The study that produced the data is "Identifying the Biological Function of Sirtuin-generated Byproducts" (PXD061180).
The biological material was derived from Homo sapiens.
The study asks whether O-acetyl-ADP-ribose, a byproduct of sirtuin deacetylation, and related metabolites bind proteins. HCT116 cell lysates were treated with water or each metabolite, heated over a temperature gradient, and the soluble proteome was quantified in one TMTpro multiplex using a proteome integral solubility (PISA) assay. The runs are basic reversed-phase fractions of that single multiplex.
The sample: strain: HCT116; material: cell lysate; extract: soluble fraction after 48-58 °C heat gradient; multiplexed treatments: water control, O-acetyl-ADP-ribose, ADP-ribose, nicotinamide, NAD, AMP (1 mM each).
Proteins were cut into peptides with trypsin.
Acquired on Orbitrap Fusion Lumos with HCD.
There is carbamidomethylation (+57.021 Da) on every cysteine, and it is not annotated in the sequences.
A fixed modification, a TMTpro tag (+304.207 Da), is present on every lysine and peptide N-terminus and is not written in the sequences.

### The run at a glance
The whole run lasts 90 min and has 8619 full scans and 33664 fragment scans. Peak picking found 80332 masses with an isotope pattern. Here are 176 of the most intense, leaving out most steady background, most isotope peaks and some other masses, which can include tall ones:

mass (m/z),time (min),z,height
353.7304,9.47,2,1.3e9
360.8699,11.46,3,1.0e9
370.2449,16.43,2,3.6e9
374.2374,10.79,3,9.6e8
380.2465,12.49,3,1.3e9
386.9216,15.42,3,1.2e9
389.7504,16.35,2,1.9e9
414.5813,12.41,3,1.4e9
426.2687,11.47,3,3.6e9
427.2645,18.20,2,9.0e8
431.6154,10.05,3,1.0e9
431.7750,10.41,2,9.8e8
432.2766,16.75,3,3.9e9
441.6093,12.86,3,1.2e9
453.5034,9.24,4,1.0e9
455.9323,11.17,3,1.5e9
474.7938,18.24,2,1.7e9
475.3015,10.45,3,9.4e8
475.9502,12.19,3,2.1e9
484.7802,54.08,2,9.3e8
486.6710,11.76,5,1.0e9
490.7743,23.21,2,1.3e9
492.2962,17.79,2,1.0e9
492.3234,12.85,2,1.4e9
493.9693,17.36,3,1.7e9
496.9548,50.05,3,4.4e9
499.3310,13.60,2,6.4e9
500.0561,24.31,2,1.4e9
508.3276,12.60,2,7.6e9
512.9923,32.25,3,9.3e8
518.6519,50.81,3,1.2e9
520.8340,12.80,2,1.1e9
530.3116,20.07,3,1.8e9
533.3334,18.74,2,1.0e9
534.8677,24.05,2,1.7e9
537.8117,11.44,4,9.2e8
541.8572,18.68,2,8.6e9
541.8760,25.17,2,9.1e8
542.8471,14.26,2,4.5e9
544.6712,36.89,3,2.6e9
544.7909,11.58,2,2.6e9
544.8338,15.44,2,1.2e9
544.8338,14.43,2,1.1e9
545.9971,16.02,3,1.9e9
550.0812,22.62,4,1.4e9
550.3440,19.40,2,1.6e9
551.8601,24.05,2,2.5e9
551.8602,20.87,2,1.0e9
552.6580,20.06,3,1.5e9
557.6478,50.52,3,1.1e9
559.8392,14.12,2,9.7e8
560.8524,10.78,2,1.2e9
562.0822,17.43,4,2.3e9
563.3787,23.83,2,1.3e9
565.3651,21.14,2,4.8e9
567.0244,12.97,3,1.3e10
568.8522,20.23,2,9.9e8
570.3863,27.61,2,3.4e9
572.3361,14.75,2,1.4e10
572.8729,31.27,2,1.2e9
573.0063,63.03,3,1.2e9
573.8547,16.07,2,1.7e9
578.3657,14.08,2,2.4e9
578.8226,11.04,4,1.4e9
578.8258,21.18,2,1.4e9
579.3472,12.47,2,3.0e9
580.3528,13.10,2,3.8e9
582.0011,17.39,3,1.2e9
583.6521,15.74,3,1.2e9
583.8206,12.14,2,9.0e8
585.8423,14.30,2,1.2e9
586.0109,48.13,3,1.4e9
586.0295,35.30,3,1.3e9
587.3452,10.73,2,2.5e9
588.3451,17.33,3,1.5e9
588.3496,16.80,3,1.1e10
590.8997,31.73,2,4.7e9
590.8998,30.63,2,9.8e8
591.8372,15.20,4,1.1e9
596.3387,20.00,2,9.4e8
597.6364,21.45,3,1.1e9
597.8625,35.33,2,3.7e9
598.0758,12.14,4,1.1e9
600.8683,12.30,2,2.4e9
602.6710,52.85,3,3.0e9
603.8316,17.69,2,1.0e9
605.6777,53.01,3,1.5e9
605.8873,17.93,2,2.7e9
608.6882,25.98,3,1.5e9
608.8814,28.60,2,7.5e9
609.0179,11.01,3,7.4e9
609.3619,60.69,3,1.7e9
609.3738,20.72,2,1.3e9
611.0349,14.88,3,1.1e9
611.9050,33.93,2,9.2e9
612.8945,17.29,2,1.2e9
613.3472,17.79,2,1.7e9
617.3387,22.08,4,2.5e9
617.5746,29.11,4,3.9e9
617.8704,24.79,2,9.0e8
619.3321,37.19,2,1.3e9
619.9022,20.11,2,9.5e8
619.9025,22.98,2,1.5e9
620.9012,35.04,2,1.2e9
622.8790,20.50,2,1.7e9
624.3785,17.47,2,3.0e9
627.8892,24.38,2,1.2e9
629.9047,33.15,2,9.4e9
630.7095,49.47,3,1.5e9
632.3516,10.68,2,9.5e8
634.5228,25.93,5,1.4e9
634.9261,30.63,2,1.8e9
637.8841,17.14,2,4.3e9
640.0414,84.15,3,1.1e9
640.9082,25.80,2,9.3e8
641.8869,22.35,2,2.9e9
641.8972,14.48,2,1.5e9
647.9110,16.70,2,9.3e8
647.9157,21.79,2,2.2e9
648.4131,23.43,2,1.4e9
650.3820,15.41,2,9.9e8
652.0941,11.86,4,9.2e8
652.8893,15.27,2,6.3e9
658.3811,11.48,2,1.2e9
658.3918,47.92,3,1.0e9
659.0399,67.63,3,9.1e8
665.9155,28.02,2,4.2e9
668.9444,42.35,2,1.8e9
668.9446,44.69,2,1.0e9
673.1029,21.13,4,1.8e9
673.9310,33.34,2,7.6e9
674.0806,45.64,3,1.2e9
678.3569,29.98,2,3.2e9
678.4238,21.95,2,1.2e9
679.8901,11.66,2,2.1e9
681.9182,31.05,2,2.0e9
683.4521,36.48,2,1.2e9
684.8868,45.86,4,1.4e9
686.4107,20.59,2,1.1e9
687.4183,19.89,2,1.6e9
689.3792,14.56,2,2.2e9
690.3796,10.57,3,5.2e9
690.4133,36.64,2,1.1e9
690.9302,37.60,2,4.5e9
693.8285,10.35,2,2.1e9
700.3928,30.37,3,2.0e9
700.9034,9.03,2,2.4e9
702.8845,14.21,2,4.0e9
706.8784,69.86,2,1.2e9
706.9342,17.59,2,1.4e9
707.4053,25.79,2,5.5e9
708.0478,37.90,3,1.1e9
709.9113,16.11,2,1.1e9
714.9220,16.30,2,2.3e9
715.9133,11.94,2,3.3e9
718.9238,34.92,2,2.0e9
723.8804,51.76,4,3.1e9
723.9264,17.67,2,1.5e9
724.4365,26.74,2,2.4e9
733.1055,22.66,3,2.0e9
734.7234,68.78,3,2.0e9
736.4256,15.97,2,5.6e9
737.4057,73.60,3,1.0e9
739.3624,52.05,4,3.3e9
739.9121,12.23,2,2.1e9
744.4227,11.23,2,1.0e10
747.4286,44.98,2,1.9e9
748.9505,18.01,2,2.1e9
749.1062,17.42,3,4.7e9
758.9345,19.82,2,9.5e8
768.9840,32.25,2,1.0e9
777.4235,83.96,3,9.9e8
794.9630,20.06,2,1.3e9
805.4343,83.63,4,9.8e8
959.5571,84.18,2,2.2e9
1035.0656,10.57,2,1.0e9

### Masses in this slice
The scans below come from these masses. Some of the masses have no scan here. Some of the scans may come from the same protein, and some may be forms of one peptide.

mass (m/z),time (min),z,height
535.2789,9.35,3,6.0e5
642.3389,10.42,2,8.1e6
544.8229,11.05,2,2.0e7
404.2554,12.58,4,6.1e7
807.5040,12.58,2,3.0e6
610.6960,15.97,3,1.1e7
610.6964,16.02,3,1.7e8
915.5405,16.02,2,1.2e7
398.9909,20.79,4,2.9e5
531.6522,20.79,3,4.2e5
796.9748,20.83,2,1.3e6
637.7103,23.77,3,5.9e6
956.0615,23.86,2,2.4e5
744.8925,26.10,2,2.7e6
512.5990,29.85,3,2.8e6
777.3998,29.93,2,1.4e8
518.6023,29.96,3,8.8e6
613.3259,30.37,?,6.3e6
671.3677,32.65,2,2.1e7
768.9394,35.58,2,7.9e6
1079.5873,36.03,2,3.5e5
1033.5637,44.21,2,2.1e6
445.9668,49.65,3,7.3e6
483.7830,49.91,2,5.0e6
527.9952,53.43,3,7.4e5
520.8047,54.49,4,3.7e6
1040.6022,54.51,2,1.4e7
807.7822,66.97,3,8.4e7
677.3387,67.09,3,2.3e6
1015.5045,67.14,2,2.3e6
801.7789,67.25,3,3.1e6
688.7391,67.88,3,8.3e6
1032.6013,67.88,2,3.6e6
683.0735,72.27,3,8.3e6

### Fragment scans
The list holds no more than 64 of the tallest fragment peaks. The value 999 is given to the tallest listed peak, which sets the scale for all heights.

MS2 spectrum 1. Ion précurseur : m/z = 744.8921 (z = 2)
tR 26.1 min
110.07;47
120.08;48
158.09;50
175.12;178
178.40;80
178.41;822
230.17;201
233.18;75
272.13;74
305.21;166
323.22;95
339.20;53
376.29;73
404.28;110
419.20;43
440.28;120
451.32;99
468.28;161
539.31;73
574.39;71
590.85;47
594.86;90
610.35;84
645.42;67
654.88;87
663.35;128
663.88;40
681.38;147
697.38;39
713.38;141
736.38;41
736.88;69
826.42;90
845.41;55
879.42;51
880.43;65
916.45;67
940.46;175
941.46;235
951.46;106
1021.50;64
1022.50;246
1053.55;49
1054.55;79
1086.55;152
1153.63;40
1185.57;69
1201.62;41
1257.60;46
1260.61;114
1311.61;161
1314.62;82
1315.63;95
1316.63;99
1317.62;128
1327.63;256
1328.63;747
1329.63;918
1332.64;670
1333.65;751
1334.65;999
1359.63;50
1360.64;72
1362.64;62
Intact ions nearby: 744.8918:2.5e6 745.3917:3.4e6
Fragment matches: 175.12 is y1 +R | 663.35 is y5 | 879.42 is y7 +SE | 1021.50 is y9 +AA | 468.28 is b1 +Y | 539.31 is b2 +A | 610.35 is b3 +A | 697.38 is b4 +S | 826.42 is b5 +E | 940.46 is b6 +N | 1053.55 is b7 +I | 158.09 is y1-NH3 | 272.13 is y2-NH3 | 419.20 is y3-NH3 | 440.28 is a1 | 120.08 is F immonium | 305.21 is intact tag
First choice: YAASENIFNR (0.90)
Source protein: Serine/threonine-protein phosphatase 4 regulatory subunit 1 (PPP4R1, Q8TF05)

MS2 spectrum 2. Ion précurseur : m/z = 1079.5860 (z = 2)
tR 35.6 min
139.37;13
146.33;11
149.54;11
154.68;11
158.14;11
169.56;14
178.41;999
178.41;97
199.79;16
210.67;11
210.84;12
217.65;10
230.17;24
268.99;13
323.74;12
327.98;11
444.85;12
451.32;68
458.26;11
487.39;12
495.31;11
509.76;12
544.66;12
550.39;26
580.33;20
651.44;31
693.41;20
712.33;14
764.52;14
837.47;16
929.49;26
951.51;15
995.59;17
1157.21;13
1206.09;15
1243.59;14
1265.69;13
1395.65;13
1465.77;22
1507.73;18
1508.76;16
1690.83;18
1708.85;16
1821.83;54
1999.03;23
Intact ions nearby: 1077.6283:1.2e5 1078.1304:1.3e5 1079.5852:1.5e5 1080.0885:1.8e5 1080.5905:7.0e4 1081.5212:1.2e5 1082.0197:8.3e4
Fragment matches: 451.32 is y1 +K | 550.39 is y2 +V | 651.44 is y3 +T | 764.52 is y4 +I | 995.59 is y6 +CA | 1465.77 is y12 | 580.33 is b3 +TSS | 693.41 is b4 +L | 837.47 is b6 +GS | 951.51 is b8 +GG | 1507.73 is b13
First choice: TSSLGSGGPDCAITVK (0.90)
Source protein: Cadherin EGF LAG seven-pass G-type receptor 1 (CELSR1, Q9NYQ6)

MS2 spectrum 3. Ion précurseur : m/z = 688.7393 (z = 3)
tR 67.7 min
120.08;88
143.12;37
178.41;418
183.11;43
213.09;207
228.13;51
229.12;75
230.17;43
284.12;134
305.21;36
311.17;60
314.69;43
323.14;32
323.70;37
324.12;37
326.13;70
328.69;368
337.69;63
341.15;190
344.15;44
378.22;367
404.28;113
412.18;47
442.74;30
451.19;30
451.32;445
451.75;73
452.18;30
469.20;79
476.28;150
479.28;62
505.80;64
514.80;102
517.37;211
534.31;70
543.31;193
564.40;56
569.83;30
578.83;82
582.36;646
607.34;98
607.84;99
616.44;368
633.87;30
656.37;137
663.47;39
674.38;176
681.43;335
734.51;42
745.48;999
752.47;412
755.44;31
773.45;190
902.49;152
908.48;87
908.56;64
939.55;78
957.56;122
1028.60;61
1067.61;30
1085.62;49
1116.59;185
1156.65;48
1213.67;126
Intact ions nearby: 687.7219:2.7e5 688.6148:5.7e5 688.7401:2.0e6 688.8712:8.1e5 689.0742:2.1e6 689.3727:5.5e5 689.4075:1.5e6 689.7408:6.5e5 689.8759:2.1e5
Fragment matches: 451.32 is y1 +K | 582.36 is y2 +M | 681.43 is y3 +V | 752.47 is y4 +A | 908.56 is y6 +GV | 404.28 is b1 +V | 517.37 is b2 +L | 616.44 is b3 +V | 745.48 is b4 +E | 957.56 is b6 +PD | 1028.60 is b7 +A | 1085.62 is b8 +G | 1156.65 is b9 +A | 1213.67 is b10 +G | 939.55 is b6-H2O | 1067.61 is b8-H2O | 213.09 is internal PD | 228.13 is internal AGV | 229.12 is internal VE | 284.12 is internal PDA | 341.15 is internal PDAG | 412.18 is internal PDAGA | 469.20 is internal PDAGAG | 305.21 is intact tag
First choice: VLVEPDAGAGVAVMK (0.99)
Source protein: Enoyl-CoA delta isomerase 1, mitochondrial (ECI1, P42126)

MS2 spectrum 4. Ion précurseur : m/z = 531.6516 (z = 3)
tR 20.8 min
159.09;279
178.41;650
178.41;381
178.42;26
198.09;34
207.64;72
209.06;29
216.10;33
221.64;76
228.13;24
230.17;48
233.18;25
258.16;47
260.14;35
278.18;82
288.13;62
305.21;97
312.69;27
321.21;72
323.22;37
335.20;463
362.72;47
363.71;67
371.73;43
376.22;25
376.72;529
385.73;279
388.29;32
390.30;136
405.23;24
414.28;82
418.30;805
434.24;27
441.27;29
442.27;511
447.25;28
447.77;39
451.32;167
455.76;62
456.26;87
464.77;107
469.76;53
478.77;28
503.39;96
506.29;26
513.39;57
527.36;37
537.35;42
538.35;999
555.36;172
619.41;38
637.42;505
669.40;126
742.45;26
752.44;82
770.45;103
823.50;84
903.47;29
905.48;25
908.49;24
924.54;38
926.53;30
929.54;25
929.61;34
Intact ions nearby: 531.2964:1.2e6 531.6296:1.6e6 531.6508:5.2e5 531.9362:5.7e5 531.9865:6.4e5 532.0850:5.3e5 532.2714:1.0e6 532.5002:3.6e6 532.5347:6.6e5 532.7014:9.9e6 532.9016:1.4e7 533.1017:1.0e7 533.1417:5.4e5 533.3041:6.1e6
Fragment matches: 451.32 is y1 +K | 538.35 is y2 +S | 637.42 is y3 +V | 823.50 is y4 +W | 924.54 is y5 +T | 442.27 is b1 +H | 221.64 is b1^2 | 555.36 is b2 +I | 278.18 is b2^2 | 669.40 is b3 +N | 335.20 is b3^2 | 770.45 is b4 +T | 385.73 is b4^2 | 478.77 is b5^2 +W | 619.41 is y3-H2O | 537.35 is b2-H2O | 752.44 is b4-H2O | 376.72 is b4-H2O^2 | 469.76 is b5-H2O^2 | 414.28 is a1 | 527.36 is a2 | 742.45 is a4 | 198.09 is internal NT-H2O | 216.10 is internal NT | 228.13 is internal IN | 260.14 is internal TW-CO | 288.13 is internal TW | 159.09 is W immonium | 305.21 is intact tag
First choice: HINTWVSK (0.99)
Source protein: Serpin B9 (SERPINB9, P50453)

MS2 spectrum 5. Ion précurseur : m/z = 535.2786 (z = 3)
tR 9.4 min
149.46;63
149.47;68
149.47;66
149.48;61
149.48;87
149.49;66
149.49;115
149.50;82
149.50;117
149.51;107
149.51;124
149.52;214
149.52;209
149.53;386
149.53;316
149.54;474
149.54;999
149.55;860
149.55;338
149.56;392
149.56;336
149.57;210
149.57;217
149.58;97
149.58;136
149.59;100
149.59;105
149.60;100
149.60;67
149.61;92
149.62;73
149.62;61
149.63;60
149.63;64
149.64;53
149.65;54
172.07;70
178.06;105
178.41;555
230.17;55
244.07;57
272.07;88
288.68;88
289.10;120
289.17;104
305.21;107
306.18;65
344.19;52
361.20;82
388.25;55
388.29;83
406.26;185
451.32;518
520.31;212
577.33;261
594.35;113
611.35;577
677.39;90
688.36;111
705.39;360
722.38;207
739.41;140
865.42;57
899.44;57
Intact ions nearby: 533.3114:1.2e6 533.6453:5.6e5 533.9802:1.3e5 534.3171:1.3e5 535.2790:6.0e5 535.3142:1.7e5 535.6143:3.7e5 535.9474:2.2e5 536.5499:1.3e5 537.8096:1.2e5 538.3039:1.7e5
Fragment matches: 451.32 is y1 +K | 611.35 is y2 +C | 306.18 is y2^2 | 739.41 is y3 +Q | 899.44 is y4 +C | 406.26 is b1 +T | 520.31 is b2 +N | 577.33 is b3 +G | 705.39 is b4 +Q | 865.42 is b5 +C | 722.38 is y3-NH3 | 688.36 is b4-NH3 | 677.39 is a4 | 305.21 is intact tag
First choice: TNGQCQCK (0.99)
Source protein: Cadherin EGF LAG seven-pass G-type receptor 1 (CELSR1, Q9NYQ6)

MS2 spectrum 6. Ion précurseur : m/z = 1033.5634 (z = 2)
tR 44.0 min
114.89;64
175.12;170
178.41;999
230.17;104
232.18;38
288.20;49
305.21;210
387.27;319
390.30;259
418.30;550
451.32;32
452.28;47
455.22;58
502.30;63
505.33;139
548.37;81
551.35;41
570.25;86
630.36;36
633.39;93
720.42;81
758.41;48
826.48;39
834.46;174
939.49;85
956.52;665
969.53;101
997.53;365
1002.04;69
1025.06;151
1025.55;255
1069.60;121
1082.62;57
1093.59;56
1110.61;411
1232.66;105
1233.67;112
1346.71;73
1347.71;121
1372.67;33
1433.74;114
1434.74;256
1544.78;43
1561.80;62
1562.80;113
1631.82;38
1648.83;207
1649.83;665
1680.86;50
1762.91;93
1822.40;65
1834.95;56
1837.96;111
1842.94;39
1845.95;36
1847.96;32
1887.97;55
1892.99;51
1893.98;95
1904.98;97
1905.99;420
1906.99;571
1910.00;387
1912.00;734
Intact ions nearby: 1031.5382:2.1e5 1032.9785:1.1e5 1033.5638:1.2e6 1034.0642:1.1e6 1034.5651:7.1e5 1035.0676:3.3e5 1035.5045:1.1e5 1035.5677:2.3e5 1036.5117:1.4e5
Fragment matches: 175.12 is y1 +R | 288.20 is y2 +L | 387.27 is y3 +V | 502.30 is y4 +D | 630.36 is y5 +Q | 758.41 is y6 +Q | 956.52 is y8 +PT | 1069.60 is y9 +I | 1232.66 is y10 +Y | 1346.71 is y11 +N | 1433.74 is y12 +S | 1561.80 is y13 +Q | 1648.83 is y14 +S | 418.30 is b1 +I | 505.33 is b2 +S | 633.39 is b3 +Q | 720.42 is b4 +S | 834.46 is b5 +N | 997.53 is b6 +Y | 1110.61 is b7 +I | 939.49 is y8-NH3 | 1544.78 is y13-NH3 | 1093.59 is b7-NH3 | 390.30 is a1 | 969.53 is a6 | 1082.62 is a7 | 1025.06 is parent-NH3^2 | 455.22 is internal PTQQ | 570.25 is internal PTQQD | 305.21 is intact tag | 1025.55 is parent-NH3^2 13C | 1233.67 is y10 13C | 1562.80 is y13 13C
First choice: ISQSNYIPTQQDVLR (0.99)
Source protein: Guanine nucleotide-binding protein G(i) subunit alpha-3 (GNAI3, P08754)

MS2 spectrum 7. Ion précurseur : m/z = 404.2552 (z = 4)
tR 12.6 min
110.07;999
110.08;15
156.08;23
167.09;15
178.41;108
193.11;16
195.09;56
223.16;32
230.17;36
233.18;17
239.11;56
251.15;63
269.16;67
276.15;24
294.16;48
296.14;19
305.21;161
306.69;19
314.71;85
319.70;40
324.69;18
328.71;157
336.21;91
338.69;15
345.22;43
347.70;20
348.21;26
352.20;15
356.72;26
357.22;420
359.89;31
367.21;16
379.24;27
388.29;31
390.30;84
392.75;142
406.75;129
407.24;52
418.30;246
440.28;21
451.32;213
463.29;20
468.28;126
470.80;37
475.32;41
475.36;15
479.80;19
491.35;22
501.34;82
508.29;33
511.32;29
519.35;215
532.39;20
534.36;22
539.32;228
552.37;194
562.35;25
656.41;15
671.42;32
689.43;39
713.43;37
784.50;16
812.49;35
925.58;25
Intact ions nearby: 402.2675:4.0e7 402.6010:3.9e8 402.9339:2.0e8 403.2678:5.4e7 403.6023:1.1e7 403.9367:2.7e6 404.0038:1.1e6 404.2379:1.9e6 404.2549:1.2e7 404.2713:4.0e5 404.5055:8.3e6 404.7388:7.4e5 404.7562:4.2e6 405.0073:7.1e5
Fragment matches: 451.32 is y1 +K | 552.37 is y2 +T | 689.43 is y3 +H | 345.22 is y3^2 | 479.80 is y6^2 +GVL | 418.30 is b1 +L | 519.35 is b2 +T | 656.41 is b3 +H | 328.71 is b3^2 | 713.43 is b4 +G | 357.22 is b4^2 | 812.49 is b5 +V | 406.75 is b5^2 | 925.58 is b6 +L | 463.29 is b6^2 | 534.36 is y2-H2O | 671.42 is y3-H2O | 336.21 is y3-H2O^2 | 784.50 is y4-H2O | 392.75 is y4-H2O^2 | 470.80 is y6-H2O^2 | 501.34 is b2-H2O | 319.70 is b3-H2O^2 | 348.21 is b4-H2O^2 | 390.30 is a1 | 491.35 is a2 | 167.09 is internal HG-CO | 195.09 is internal HG | 223.16 is internal LH-CO | 239.11 is internal TH | 251.15 is internal LH | 294.16 is internal HGV | 296.14 is internal THG | 352.20 is internal LHT | 407.24 is internal HGVL | 110.07 is H immonium | 305.21 is intact tag
First choice: LTHGVLHTK (0.99)
Source protein: 5'-3' exonuclease PLD3 (PLD3, Q8IV08)

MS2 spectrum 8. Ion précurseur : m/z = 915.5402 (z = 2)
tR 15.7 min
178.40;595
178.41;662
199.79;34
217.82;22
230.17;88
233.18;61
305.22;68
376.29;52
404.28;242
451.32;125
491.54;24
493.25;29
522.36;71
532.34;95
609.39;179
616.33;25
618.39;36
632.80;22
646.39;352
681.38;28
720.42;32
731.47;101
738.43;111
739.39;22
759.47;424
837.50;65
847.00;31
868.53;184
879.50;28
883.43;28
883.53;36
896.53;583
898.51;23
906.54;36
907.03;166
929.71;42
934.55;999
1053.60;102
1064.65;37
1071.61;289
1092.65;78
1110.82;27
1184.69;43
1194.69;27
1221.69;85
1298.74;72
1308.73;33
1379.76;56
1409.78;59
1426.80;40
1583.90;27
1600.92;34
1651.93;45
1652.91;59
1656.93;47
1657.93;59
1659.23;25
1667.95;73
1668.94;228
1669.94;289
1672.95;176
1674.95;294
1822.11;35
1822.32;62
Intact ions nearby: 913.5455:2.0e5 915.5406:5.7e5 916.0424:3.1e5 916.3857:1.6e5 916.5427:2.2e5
Fragment matches: 451.32 is y1 +K | 522.36 is y2 +A | 609.39 is y3 +S | 738.43 is y4 +E | 837.50 is y5 +V | 934.55 is y6 +P | 1071.61 is y7 +H | 1184.69 is y8 +I | 1298.74 is y9 +N | 1426.80 is y10 +Q | 404.28 is b1 +V | 532.34 is b2 +Q | 646.39 is b3 +N | 759.47 is b4 +I | 896.53 is b5 +H | 1092.65 is b7 +PV | 1221.69 is b8 +E | 1308.73 is b9 +S | 1379.76 is b10 +A | 720.42 is y4-H2O | 1053.60 is y7-H2O | 1409.78 is y10-NH3 | 879.50 is b5-NH3 | 681.38 is b10-H2O^2 | 376.29 is a1 | 618.39 is a3 | 731.47 is a4 | 868.53 is a5 | 1064.65 is a7 | 906.54 is parent-H2O^2 | 907.03 is parent-NH3^2 | 493.25 is internal QNIH | 305.22 is intact tag
First choice: VQNIHPVESAK (0.99)
Source protein: Nucleobindin-2 (NUCB2, P80303)

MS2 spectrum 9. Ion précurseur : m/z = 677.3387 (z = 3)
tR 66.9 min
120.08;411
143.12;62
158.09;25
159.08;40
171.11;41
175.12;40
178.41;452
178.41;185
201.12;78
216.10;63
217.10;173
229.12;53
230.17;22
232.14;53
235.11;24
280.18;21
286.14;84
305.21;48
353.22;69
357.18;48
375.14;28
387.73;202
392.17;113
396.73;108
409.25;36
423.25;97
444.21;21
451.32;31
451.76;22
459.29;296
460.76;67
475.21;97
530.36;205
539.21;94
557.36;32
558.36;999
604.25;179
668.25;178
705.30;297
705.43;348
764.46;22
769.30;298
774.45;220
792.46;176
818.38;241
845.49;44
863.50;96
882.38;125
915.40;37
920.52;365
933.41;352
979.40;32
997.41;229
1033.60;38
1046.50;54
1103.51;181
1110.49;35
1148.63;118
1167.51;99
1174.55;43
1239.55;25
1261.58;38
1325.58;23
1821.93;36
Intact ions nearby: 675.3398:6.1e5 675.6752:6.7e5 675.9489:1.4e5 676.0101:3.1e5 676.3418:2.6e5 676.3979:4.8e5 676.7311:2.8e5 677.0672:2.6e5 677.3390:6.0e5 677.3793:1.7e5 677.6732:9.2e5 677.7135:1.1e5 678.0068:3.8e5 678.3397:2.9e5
Fragment matches: 175.12 is y1 +R | 232.14 is y2 +G | 392.17 is y3 +C | 539.21 is y4 +M(ox) | 668.25 is y5 +E | 769.30 is y6 +T | 882.38 is y7 +L | 997.41 is y8 +D | 1110.49 is y9 +L | 1167.51 is y10 +G | 1325.58 is y12 +SA | 459.29 is b2 +PG | 558.36 is b3 +V | 705.43 is b4 +F | 792.46 is b5 +S | 863.50 is b6 +A | 920.52 is b7 +G | 1033.60 is b8 +L | 1148.63 is b9 +D | 158.09 is y1-NH3 | 375.14 is y3-NH3 | 475.21 is y4-CH4SO | 604.25 is y5-CH4SO | 705.30 is y6-CH4SO | 818.38 is y7-CH4SO | 933.41 is y8-CH4SO | 979.40 is y8-H2O | 1046.50 is y9-CH4SO | 1103.51 is y10-CH4SO | 1174.55 is y11-CH4SO | 1261.58 is y12-CH4SO | 774.45 is b5-H2O | 845.49 is b6-H2O | 530.36 is a3 | 764.46 is a5 | 143.12 is internal GL-CO | 159.08 is internal SA | 171.11 is internal GL | 201.12 is internal LD-CO | 216.10 is internal SAG | 217.10 is internal FS-H2O | 229.12 is internal LD | 235.11 is internal FS | 286.14 is internal GLD | 357.18 is internal AGLD | 120.08 is F immonium | 305.21 is intact tag
First choice: PGVFSAGLDLTEM(ox)CGR (0.99)
Source protein: Enoyl-CoA delta isomerase 1, mitochondrial (ECI1, P42126)

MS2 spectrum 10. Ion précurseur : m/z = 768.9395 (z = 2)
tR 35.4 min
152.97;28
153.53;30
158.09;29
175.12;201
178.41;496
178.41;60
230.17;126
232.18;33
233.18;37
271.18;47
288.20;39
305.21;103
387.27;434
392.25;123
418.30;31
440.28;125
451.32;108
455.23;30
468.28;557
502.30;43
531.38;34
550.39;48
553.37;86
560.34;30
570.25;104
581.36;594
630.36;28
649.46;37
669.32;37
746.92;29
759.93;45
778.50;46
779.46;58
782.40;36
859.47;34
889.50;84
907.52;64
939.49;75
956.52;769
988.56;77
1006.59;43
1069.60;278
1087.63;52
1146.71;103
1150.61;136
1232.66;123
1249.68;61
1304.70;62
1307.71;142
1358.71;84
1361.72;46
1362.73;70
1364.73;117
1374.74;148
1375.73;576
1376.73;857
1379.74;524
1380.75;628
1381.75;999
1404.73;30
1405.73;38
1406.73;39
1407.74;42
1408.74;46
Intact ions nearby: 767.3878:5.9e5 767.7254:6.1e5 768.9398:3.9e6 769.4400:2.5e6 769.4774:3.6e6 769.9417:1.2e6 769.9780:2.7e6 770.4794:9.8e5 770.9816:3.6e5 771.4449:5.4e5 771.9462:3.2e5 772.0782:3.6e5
Fragment matches: 175.12 is y1 +R | 288.20 is y2 +L | 387.27 is y3 +V | 502.30 is y4 +D | 630.36 is y5 +Q | 859.47 is y7 +TQ | 956.52 is y8 +P | 1069.60 is y9 +L | 468.28 is b1 +Y | 581.36 is b2 +L | 779.46 is b4 +PT | 907.52 is b5 +Q | 1150.61 is b7 +QD | 1249.68 is b8 +V | 158.09 is y1-NH3 | 271.18 is y2-NH3 | 939.49 is y8-NH3 | 440.28 is a1 | 553.37 is a2 | 759.93 is parent-H2O^2 | 455.23 is internal PTQQ | 570.25 is internal PTQQD | 669.32 is internal PTQQDV | 305.21 is intact tag
First choice: YLPTQQDVLR (0.50); else YIPTQQDVLR (0.50)
Source protein: Guanine nucleotide-binding protein G(i) subunit alpha-3 (GNAI3, P08754) (or a close relative)

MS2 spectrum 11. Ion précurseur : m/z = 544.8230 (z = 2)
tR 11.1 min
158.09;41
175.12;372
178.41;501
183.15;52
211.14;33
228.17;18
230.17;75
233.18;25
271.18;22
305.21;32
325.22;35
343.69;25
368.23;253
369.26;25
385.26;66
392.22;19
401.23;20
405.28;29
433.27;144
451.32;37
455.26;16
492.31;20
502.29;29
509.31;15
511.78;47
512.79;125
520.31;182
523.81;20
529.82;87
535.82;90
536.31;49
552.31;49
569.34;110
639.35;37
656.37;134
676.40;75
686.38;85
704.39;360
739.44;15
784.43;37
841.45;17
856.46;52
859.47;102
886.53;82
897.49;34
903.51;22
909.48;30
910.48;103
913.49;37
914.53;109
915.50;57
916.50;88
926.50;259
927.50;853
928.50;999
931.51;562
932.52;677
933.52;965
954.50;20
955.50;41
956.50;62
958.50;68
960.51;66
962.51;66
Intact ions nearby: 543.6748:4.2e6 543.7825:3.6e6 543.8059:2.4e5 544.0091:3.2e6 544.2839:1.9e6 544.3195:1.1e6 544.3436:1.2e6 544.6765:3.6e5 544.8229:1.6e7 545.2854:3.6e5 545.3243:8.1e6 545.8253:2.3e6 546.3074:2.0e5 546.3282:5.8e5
Fragment matches: 175.12 is y1 +R | 385.26 is y3 +PL | 569.34 is y5 +PS | 656.37 is y6 +S | 433.27 is b1 +Q | 520.31 is b2 +S | 704.39 is b4 +PS | 914.53 is b6 +PL | 158.09 is y1-NH3 | 271.18 is y2-NH3 | 368.23 is y3-NH3 | 455.26 is y4-NH3 | 552.31 is y5-NH3 | 639.35 is y6-NH3 | 502.29 is b2-H2O | 686.38 is b4-H2O | 897.49 is b6-NH3 | 405.28 is a1 | 492.31 is a2 | 676.40 is a4 | 886.53 is a6 | 535.82 is parent-H2O^2 | 536.31 is parent-NH3^2 | 305.21 is intact tag
First choice: QSPSPLR (0.45); else QSPSPIR (0.45)
Source protein: PDZ and LIM domain protein 2 (PDLIM2, Q96JY6) (or a close relative)

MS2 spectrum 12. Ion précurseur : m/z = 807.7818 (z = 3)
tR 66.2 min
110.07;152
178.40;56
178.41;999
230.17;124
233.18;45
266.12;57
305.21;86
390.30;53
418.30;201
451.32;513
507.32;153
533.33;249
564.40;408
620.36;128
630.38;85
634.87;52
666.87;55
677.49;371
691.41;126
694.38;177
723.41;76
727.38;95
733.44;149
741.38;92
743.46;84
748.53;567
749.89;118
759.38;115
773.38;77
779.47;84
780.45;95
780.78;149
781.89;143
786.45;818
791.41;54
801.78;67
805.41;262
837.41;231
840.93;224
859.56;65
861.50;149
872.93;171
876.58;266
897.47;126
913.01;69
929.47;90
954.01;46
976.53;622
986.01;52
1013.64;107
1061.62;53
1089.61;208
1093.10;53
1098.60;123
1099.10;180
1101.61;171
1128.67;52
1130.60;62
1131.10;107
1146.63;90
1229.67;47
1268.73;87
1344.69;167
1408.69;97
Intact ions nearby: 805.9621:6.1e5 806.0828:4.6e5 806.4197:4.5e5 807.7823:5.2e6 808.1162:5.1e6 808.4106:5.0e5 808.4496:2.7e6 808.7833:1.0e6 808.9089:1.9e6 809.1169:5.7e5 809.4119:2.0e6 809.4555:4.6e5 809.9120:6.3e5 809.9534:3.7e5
Fragment matches: 451.32 is y1 +K | 564.40 is y2 +L | 677.49 is y3 +L | 748.53 is y4 +A | 876.58 is y5 +Q | 1013.64 is y6 +H | 507.32 is y6^2 | 1128.67 is y7 +D | 666.87 is y9^2 +GM(ox) | 723.41 is y10^2 +I | 418.30 is b1 +L | 533.33 is b2 +D | 620.36 is b3 +S | 733.44 is b4 +L | 861.50 is b5 +Q | 976.53 is b6 +D | 1089.61 is b7 +I | 1146.63 is b8 +G | 1408.69 is b10 +M(ox)D | 773.38 is b11^2 +H | 837.41 is b12^2 +Q | 872.93 is b13^2 +A | 929.47 is b14^2 +L | 986.01 is b15^2 +L | 859.56 is y5-NH3 | 1268.73 is y9-CH4SO | 634.87 is y9-CH4SO^2 | 691.41 is y10-CH4SO^2 | 1229.67 is b9-CH4SO | 1344.69 is b10-CH4SO | 390.30 is a1 | 1061.62 is a7 | 786.45 is parent-CH4SO^3 | 801.78 is parent-H2O^3 | 266.12 is internal HQ | 110.07 is H immonium | 305.21 is intact tag
First choice: LDSLQDIGM(ox)DHQALLK (0.99)
Source protein: Nucleobindin-2 (NUCB2, P80303)

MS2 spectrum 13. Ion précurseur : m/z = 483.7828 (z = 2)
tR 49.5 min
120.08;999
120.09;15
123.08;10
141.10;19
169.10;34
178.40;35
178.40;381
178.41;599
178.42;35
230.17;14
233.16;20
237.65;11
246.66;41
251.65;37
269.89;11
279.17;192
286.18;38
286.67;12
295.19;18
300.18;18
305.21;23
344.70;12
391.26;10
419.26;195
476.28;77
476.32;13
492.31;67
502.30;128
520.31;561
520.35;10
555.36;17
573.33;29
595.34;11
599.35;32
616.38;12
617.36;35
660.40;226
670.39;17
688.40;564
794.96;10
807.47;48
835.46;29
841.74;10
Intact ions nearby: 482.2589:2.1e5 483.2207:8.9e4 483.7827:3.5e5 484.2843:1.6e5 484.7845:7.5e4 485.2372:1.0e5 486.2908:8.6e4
Fragment matches: 279.17 is y2 +FL | 419.26 is b2 +GG | 520.31 is b3 +T | 617.36 is b4 +P | 688.40 is b5 +A | 835.46 is b6 +F | 502.30 is b3-H2O | 599.35 is b4-H2O | 670.39 is b5-H2O | 391.26 is a2 | 492.31 is a3 | 660.40 is a5 | 807.47 is a6 | 141.10 is internal PA-CO | 169.10 is internal PA | 120.08 is F immonium | 305.21 is intact tag
First choice: GGTPAFL (0.95)
Source protein: PDZ and LIM domain protein 2 (PDLIM2, Q96JY6)

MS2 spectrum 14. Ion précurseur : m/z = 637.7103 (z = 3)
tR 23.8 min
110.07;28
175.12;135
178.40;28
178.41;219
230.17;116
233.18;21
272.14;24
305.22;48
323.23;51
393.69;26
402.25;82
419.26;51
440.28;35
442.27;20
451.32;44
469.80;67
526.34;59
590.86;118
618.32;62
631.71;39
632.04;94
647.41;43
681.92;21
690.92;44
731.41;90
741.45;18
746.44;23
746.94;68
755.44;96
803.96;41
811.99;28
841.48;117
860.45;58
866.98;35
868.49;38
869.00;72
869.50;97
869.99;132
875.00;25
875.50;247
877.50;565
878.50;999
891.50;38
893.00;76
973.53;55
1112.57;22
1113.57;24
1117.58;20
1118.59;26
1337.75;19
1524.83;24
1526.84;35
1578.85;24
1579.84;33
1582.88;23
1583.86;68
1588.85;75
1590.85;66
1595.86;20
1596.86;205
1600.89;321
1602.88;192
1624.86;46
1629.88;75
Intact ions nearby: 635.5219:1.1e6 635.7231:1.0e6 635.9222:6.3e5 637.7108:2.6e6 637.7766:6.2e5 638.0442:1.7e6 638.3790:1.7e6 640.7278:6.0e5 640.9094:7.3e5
Fragment matches: 175.12 is y1 +R | 402.25 is y3 +LN | 618.32 is y5 +SE | 731.41 is y6 +I | 860.45 is y7 +E | 973.53 is y8 +I | 746.94 is y10^2 +SK | 419.26 is b1 +N | 469.80 is b3^2 +SK | 526.34 is b4^2 +I | 590.86 is b5^2 +E | 647.41 is b6^2 +I | 690.92 is b7^2 +S | 755.44 is b8^2 +E | 811.99 is b9^2 +L | 272.14 is y2-NH3 | 681.92 is b7-H2O^2 | 746.44 is b8-H2O^2 | 631.71 is parent-H2O^3 | 632.04 is parent-NH3^3 | 305.22 is intact tag
First choice: NSKIEISELNR (0.99)
Source protein: Keratin, type II cytoskeletal 1 (KRT1, P04264) (or a close relative), a common contaminant

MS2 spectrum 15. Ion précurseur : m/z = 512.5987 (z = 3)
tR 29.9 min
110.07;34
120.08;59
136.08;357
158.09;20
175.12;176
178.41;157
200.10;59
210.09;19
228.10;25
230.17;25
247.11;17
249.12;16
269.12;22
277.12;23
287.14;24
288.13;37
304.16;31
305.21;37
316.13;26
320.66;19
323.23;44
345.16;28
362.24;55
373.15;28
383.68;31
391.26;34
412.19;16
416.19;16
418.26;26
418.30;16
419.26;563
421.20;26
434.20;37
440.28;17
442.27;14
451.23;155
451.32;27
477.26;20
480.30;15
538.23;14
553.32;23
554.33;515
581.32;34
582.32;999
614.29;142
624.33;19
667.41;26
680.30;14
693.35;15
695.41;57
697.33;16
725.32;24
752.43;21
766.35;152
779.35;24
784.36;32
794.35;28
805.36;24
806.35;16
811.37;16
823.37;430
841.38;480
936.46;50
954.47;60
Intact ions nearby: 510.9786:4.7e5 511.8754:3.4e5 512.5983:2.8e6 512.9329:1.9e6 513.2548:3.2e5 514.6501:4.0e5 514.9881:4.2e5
Fragment matches: 175.12 is y1 +R | 304.16 is y2 +E | 451.23 is y3 +F | 614.29 is y4 +Y | 697.33 is y5 +T(-h2o) | 784.36 is y6 +S | 841.38 is y7 +G | 421.20 is y7^2 | 954.47 is y8 +I | 362.24 is b1 +G | 419.26 is b2 +G | 582.32 is b3 +Y | 695.41 is b4 +I | 752.43 is b5 +G | 158.09 is y1-NH3 | 287.14 is y2-NH3 | 434.20 is y3-NH3 | 680.30 is y5-NH3 | 766.35 is y6-H2O | 383.68 is y6-H2O^2 | 823.37 is y7-H2O | 412.19 is y7-H2O^2 | 936.46 is y8-H2O | 391.26 is a2 | 554.33 is a3 | 667.41 is a4 | 210.09 is internal GST(-h2o)-H2O | 228.10 is internal GST(-h2o) | 247.11 is internal T(-h2o)Y | 249.12 is internal FE-CO | 277.12 is internal FE | 120.08 is F immonium | 136.08 is Y immonium | 305.21 is intact tag
First choice: GGYIGST(-h2o)YFER (0.85)
Source protein: NEDD8-conjugating enzyme Ubc12 (UBE2M, P61081)

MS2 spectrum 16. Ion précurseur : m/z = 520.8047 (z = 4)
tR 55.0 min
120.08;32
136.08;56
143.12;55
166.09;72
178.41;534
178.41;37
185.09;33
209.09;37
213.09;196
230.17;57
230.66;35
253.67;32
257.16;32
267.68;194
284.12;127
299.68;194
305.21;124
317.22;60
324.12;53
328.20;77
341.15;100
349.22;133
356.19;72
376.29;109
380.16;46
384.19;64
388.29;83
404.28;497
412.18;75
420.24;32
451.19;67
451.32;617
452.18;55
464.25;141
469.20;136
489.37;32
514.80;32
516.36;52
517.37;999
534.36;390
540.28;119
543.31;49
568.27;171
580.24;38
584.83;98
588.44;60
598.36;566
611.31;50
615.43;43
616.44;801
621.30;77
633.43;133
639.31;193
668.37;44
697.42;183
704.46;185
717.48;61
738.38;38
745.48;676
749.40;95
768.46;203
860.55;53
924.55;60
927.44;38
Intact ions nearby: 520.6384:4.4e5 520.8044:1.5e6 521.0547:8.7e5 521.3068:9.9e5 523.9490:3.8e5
Relative to scan 3, this peptide measures about 15.99 Da heavier. The peaks in common include scan 3's b1, b2, b3, b4 and y1. Shifted by that mass: that scan's y2 to 598.36, y3 to 697.42, y4 to 768.46, y6 to 924.55.
Fragment matches: 451.32 is y1 +K | 598.36 is y2 +M(ox) | 299.68 is y2^2 | 697.42 is y3 +V | 349.22 is y3^2 | 768.46 is y4 +A | 924.55 is y6 +GV | 668.37 is y11^2 | 404.28 is b1 +V | 517.37 is b2 +L | 616.44 is b3 +V | 745.48 is b4 +E | 534.36 is y2-CH4SO | 267.68 is y2-CH4SO^2 | 633.43 is y3-CH4SO | 317.22 is y3-CH4SO^2 | 704.46 is y4-CH4SO | 860.55 is y6-CH4SO | 376.29 is a1 | 489.37 is a2 | 588.44 is a3 | 717.48 is a4 | 185.09 is internal PD-CO | 213.09 is internal PD | 284.12 is internal PDA | 341.15 is internal PDAG | 412.18 is internal PDAGA | 469.20 is internal PDAGAG | 305.21 is intact tag
First choice: VLVEPDAGAGVAVM(ox)K (0.99)
Source protein: Enoyl-CoA delta isomerase 1, mitochondrial (ECI1, P42126)

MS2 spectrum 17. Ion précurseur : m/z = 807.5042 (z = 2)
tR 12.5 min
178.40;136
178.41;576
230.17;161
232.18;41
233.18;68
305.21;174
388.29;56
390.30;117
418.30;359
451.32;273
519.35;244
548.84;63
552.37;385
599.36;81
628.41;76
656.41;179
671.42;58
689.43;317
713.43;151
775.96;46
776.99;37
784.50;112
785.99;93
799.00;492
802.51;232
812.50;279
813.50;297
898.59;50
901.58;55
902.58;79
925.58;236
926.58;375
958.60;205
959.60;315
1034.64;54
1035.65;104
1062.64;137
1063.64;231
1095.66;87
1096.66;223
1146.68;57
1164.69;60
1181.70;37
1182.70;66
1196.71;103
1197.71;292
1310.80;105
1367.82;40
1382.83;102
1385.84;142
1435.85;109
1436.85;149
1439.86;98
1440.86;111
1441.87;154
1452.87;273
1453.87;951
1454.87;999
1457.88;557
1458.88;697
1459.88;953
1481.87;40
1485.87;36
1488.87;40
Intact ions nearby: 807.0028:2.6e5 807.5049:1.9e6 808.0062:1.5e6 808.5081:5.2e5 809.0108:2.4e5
The same neutral mass as scan 7, at another charge and at about the same time. Recurring here: scan 7's b2, b3, b4, b5, b6, y1, y2 and y3.
Fragment matches: 451.32 is y1 +K | 552.37 is y2 +T | 689.43 is y3 +H | 802.51 is y4 +L | 901.58 is y5 +V | 958.60 is y6 +G | 1095.66 is y7 +H | 1196.71 is y8 +T | 418.30 is b1 +L | 519.35 is b2 +T | 656.41 is b3 +H | 713.43 is b4 +G | 812.50 is b5 +V | 925.58 is b6 +L | 1062.64 is b7 +H | 671.42 is y3-H2O | 784.50 is y4-H2O | 390.30 is a1 | 628.41 is a3 | 1034.64 is a7 | 305.21 is intact tag
First choice: LTHGVLHTK (0.99)
Source protein: 5'-3' exonuclease PLD3 (PLD3, Q8IV08)

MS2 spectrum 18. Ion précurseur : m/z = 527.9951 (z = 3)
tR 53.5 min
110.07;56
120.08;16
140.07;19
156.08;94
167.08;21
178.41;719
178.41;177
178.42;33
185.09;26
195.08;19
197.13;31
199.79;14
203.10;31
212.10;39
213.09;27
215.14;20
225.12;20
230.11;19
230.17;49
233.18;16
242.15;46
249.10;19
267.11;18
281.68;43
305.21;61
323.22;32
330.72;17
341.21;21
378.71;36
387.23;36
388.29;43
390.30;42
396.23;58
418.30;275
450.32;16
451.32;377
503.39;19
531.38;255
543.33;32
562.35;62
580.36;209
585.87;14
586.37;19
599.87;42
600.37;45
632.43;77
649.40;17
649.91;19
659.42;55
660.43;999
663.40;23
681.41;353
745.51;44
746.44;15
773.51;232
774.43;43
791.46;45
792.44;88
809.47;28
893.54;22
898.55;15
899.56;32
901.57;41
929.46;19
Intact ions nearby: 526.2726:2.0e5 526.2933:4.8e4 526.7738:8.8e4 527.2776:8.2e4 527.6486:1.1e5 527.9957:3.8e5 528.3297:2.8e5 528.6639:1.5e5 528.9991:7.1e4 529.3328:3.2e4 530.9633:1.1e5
Fragment matches: 451.32 is y1 +K | 580.36 is y2 +E | 681.41 is y3 +T | 341.21 is y3^2 | 809.47 is y4 +Q | 418.30 is b1 +L | 531.38 is b2 +L | 660.43 is b3 +E | 773.51 is b4 +I | 901.57 is b5 +Q | 562.35 is y2-H2O | 281.68 is y2-H2O^2 | 663.40 is y3-H2O | 791.46 is y4-H2O | 792.44 is y4-NH3 | 396.23 is y4-H2O^2 | 390.30 is a1 | 503.39 is a2 | 632.43 is a3 | 745.51 is a4 | 212.10 is internal QT-H2O | 230.11 is internal QT | 242.15 is internal IQ | 305.21 is intact tag
First choice: LLEIQTEK (0.99)
Source protein: Centromere protein H (CENPH, Q9H3R5)

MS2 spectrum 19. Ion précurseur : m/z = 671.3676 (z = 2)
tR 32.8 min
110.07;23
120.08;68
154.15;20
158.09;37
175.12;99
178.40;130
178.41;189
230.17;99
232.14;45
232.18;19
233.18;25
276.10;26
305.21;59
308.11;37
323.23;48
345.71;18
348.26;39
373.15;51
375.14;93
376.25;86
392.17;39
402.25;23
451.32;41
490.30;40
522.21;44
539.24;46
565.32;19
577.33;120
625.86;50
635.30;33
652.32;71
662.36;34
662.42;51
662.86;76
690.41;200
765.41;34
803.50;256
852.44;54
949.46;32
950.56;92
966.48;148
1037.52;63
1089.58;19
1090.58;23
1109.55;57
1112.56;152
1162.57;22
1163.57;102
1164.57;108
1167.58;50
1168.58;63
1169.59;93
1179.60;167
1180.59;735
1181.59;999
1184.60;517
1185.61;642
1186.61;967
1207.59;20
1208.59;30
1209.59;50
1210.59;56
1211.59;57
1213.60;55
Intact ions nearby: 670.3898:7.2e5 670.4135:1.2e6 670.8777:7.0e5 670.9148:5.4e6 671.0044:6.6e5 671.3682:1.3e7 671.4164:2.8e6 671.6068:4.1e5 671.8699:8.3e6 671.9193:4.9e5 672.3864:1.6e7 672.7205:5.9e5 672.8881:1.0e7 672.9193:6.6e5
Fragment matches: 175.12 is y1 +R | 232.14 is y2 +G | 392.17 is y3 +C | 539.24 is y4 +F | 652.32 is y5 +L | 765.41 is y6 +I | 852.44 is y7 +S | 966.48 is y8 +N | 376.25 is b1 +A | 490.30 is b2 +N | 577.33 is b3 +S | 690.41 is b4 +I | 803.50 is b5 +L | 950.56 is b6 +F | 158.09 is y1-NH3 | 375.14 is y3-NH3 | 522.21 is y4-NH3 | 635.30 is y5-NH3 | 949.46 is y8-NH3 | 348.26 is a1 | 662.42 is a4 | 662.36 is parent-H2O^2 | 662.86 is parent-NH3^2 | 120.08 is F immonium | 305.21 is intact tag
First choice: ANSILFCGR (0.99)
Source protein: Serpin B9 (SERPINB9, P50453)

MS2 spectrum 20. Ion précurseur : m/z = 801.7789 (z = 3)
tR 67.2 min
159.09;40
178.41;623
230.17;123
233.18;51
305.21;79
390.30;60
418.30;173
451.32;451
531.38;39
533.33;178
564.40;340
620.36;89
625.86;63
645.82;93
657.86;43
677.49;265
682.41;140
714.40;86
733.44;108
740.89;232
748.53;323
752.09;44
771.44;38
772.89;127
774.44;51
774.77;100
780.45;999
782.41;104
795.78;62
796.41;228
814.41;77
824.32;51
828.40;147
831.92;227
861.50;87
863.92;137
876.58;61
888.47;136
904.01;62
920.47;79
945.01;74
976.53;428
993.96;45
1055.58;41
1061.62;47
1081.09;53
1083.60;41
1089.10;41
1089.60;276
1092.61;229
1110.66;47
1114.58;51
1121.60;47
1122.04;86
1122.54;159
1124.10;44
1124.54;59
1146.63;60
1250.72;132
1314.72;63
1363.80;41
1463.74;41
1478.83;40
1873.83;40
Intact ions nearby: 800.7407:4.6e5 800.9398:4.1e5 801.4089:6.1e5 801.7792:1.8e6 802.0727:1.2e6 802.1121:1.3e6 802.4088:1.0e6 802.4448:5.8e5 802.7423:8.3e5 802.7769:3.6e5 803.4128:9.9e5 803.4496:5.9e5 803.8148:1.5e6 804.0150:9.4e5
Compared with scan 12, the neutral mass is about 18.01 Da lighter. The peaks in common include scan 12's b6, b7, b8, y1, y2, y3, y4 and y5. Shifted by that mass, divided by the ion's charge: scan 12's b12^2 to 828.40, b13^2 to 863.92, b14^2 to 920.47, y7 to 1110.66, y9^2 to 657.86.
Fragment matches: 451.32 is y1 +K | 564.40 is y2 +L | 677.49 is y3 +L | 748.53 is y4 +A | 876.58 is y5 +Q | 1110.66 is y7 +D(-h2o)H | 1314.72 is y9 +GM(ox) | 657.86 is y9^2 | 714.40 is y10^2 +I | 418.30 is b1 +L | 533.33 is b2 +D | 620.36 is b3 +S | 733.44 is b4 +L | 861.50 is b5 +Q | 976.53 is b6 +D | 1089.60 is b7 +I | 1146.63 is b8 +G | 828.40 is b12^2 | 863.92 is b13^2 +A | 920.47 is b14^2 +L | 1250.72 is y9-CH4SO | 625.86 is y9-CH4SO^2 | 1363.80 is y10-CH4SO | 682.41 is y10-CH4SO^2 | 1478.83 is y11-CH4SO | 1463.74 is b11-CH4SO | 390.30 is a1 | 1061.62 is a7 | 780.45 is parent-CH4SO^3 | 795.78 is parent-H2O^3 | 305.21 is intact tag
First choice: LDSLQDIGM(ox)D(-h2o)HQALLK (0.90)
Source protein: Nucleobindin-2 (NUCB2, P80303)

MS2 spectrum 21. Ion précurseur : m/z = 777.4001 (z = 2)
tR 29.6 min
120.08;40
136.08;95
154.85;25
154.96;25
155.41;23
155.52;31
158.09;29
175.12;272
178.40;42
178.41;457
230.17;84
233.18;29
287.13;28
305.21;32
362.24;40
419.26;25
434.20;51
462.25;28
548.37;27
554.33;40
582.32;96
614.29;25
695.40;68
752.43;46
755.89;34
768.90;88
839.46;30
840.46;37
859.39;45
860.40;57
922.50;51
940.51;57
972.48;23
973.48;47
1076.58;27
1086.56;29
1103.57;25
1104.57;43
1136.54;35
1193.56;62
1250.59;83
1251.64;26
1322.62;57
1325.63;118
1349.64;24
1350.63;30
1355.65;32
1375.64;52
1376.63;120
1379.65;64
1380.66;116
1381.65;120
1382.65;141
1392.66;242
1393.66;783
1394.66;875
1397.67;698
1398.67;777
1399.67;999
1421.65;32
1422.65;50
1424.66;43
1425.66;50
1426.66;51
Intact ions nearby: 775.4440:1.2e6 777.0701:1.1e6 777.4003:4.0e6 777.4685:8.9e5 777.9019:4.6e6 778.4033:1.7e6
Relative to scan 15, the neutral mass is about 18.01 Da heavier. The peaks in common include scan 15's b1, b2, b3, b4, b5, y1 and y4. Shifted by that mass: scan 15's y7 to 859.39, y8 to 972.48.
Fragment matches: 175.12 is y1 +R | 614.29 is y4 +YFE | 859.39 is y7 +GST | 972.48 is y8 +I | 362.24 is b1 +G | 419.26 is b2 +G | 582.32 is b3 +Y | 695.40 is b4 +I | 752.43 is b5 +G | 839.46 is b6 +S | 940.51 is b7 +T | 1103.57 is b8 +Y | 158.09 is y1-NH3 | 287.13 is y2-NH3 | 434.20 is y3-NH3 | 922.50 is b7-H2O | 554.33 is a3 | 120.08 is F immonium | 136.08 is Y immonium | 305.21 is intact tag
First choice: GGYIGSTYFER (0.90)
Source protein: NEDD8-conjugating enzyme Ubc12 (UBE2M, P61081)

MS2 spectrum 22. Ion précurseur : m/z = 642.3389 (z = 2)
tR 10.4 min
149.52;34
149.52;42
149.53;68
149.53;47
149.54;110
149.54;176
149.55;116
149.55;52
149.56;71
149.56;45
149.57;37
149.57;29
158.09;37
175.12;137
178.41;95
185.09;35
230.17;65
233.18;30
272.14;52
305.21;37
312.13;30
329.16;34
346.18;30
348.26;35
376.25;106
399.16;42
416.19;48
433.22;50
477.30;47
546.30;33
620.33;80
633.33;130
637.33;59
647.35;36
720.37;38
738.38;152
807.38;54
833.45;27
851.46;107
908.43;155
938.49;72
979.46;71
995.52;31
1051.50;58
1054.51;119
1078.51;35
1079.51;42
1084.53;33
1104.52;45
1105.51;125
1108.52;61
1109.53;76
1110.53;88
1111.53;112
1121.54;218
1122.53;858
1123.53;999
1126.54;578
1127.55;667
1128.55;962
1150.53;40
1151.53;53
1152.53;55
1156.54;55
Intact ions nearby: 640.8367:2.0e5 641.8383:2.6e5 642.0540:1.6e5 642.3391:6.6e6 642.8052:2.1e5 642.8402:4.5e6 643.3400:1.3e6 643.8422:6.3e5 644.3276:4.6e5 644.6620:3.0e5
Fragment matches: 175.12 is y1 +R | 346.18 is y3 +GN | 433.22 is y4 +S | 546.30 is y5 +L | 647.35 is y6 +T | 807.38 is y7 +C | 908.43 is y8 +T | 376.25 is b1 +A | 477.30 is b2 +T | 637.33 is b3 +C | 738.38 is b4 +T | 851.46 is b5 +L | 938.49 is b6 +S | 995.52 is b7 +G | 158.09 is y1-NH3 | 272.14 is y2-NH3 | 329.16 is y3-NH3 | 416.19 is y4-NH3 | 720.37 is b4-H2O | 833.45 is b5-H2O | 348.26 is a1 | 633.33 is parent-H2O^2 | 305.21 is intact tag
First choice: ATCTLSGNR (0.99)
Source protein: Mitochondrial antiviral-signaling protein (MAVS, Q7Z434)

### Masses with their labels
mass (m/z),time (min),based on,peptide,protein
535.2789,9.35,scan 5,TNGQCQCK,CELSR1
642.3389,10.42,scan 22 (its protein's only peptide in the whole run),ATCTLSGNR,MAVS (rests on one peptide)
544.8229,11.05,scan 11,QSPSPLR (I or L uncertain),PDLIM2 (or a close relative)
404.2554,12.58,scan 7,LTHGVLHTK,PLD3
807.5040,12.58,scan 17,LTHGVLHTK,PLD3
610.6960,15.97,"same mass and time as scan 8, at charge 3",VQNIHPVESAK,NUCB2
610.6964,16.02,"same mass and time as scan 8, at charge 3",VQNIHPVESAK,NUCB2
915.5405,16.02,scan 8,VQNIHPVESAK,NUCB2
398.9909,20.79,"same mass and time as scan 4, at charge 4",HINTWVSK,SERPINB9
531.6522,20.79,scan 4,HINTWVSK,SERPINB9
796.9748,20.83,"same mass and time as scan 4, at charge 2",HINTWVSK,SERPINB9
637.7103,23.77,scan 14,NSKIEISELNR,"KRT1 (or a close relative), a contaminant"
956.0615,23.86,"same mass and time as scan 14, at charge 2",NSKIEISELNR,"KRT1 (or a close relative), a contaminant"
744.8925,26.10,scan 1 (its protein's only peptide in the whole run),YAASENIFNR,PPP4R1 (rests on one peptide)
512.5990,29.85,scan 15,GGYIGST(-h2o)YFER,UBE2M
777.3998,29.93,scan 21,GGYIGSTYFER,UBE2M
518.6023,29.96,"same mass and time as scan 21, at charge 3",GGYIGSTYFER,UBE2M
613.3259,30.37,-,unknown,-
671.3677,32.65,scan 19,ANSILFCGR,SERPINB9
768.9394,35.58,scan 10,YLPTQQDVLR (I or L uncertain),GNAI3 (or a close relative)
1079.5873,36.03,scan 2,TSSLGSGGPDCAITVK,CELSR1
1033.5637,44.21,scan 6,ISQSNYIPTQQDVLR,GNAI3
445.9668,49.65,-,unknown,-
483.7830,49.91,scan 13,GGTPAFL,PDLIM2
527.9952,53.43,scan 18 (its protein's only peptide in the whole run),LLEIQTEK,CENPH (rests on one peptide)
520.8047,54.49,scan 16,VLVEPDAGAGVAVM(ox)K,ECI1
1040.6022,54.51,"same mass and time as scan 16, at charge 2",VLVEPDAGAGVAVM(ox)K,ECI1
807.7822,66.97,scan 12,LDSLQDIGM(ox)DHQALLK,NUCB2
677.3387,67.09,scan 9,PGVFSAGLDLTEM(ox)CGR,ECI1
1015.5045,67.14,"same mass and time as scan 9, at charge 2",PGVFSAGLDLTEM(ox)CGR,ECI1
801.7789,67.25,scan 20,LDSLQDIGM(ox)D(-h2o)HQALLK,NUCB2
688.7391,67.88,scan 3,VLVEPDAGAGVAVMK,ECI1
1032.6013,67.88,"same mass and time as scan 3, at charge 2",VLVEPDAGAGVAVMK,ECI1
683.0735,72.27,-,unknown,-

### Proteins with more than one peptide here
- Scans 2 and 5: 2 peptides of Cadherin EGF LAG seven-pass G-type receptor 1 (CELSR1, Q9NYQ6). These scans cover residues 1981-1988 and 2966-2981 of its 3014 residues.
- Scans 3, 9 and 16: 2 peptides of Enoyl-CoA delta isomerase 1, mitochondrial (ECI1, P42126). These scans cover residues 47-61 and 101-116 of its 302 residues.
- Scans 4 and 19: 2 peptides of Serpin B9 (SERPINB9, P50453). These scans cover residues 131-138 and 364-372 of its 376 residues.
- Scans 6 and 10: 2 peptides of Guanine nucleotide-binding protein G(i) subunit alpha-3 (GNAI3, P08754). These scans cover residues 162-176 of its 354 residues. 1 of the peptides could also come from a close relative.
- Scans 8, 12 and 20: 2 peptides of Nucleobindin-2 (NUCB2, P80303). These scans cover residues 34-44 and 122-137 of its 420 residues.
- Scans 11 and 13: 2 peptides of PDZ and LIM domain protein 2 (PDLIM2, Q96JY6). These scans cover residues 71-77 and 255-261 of its 352 residues. 1 of the peptides could also come from a close relative.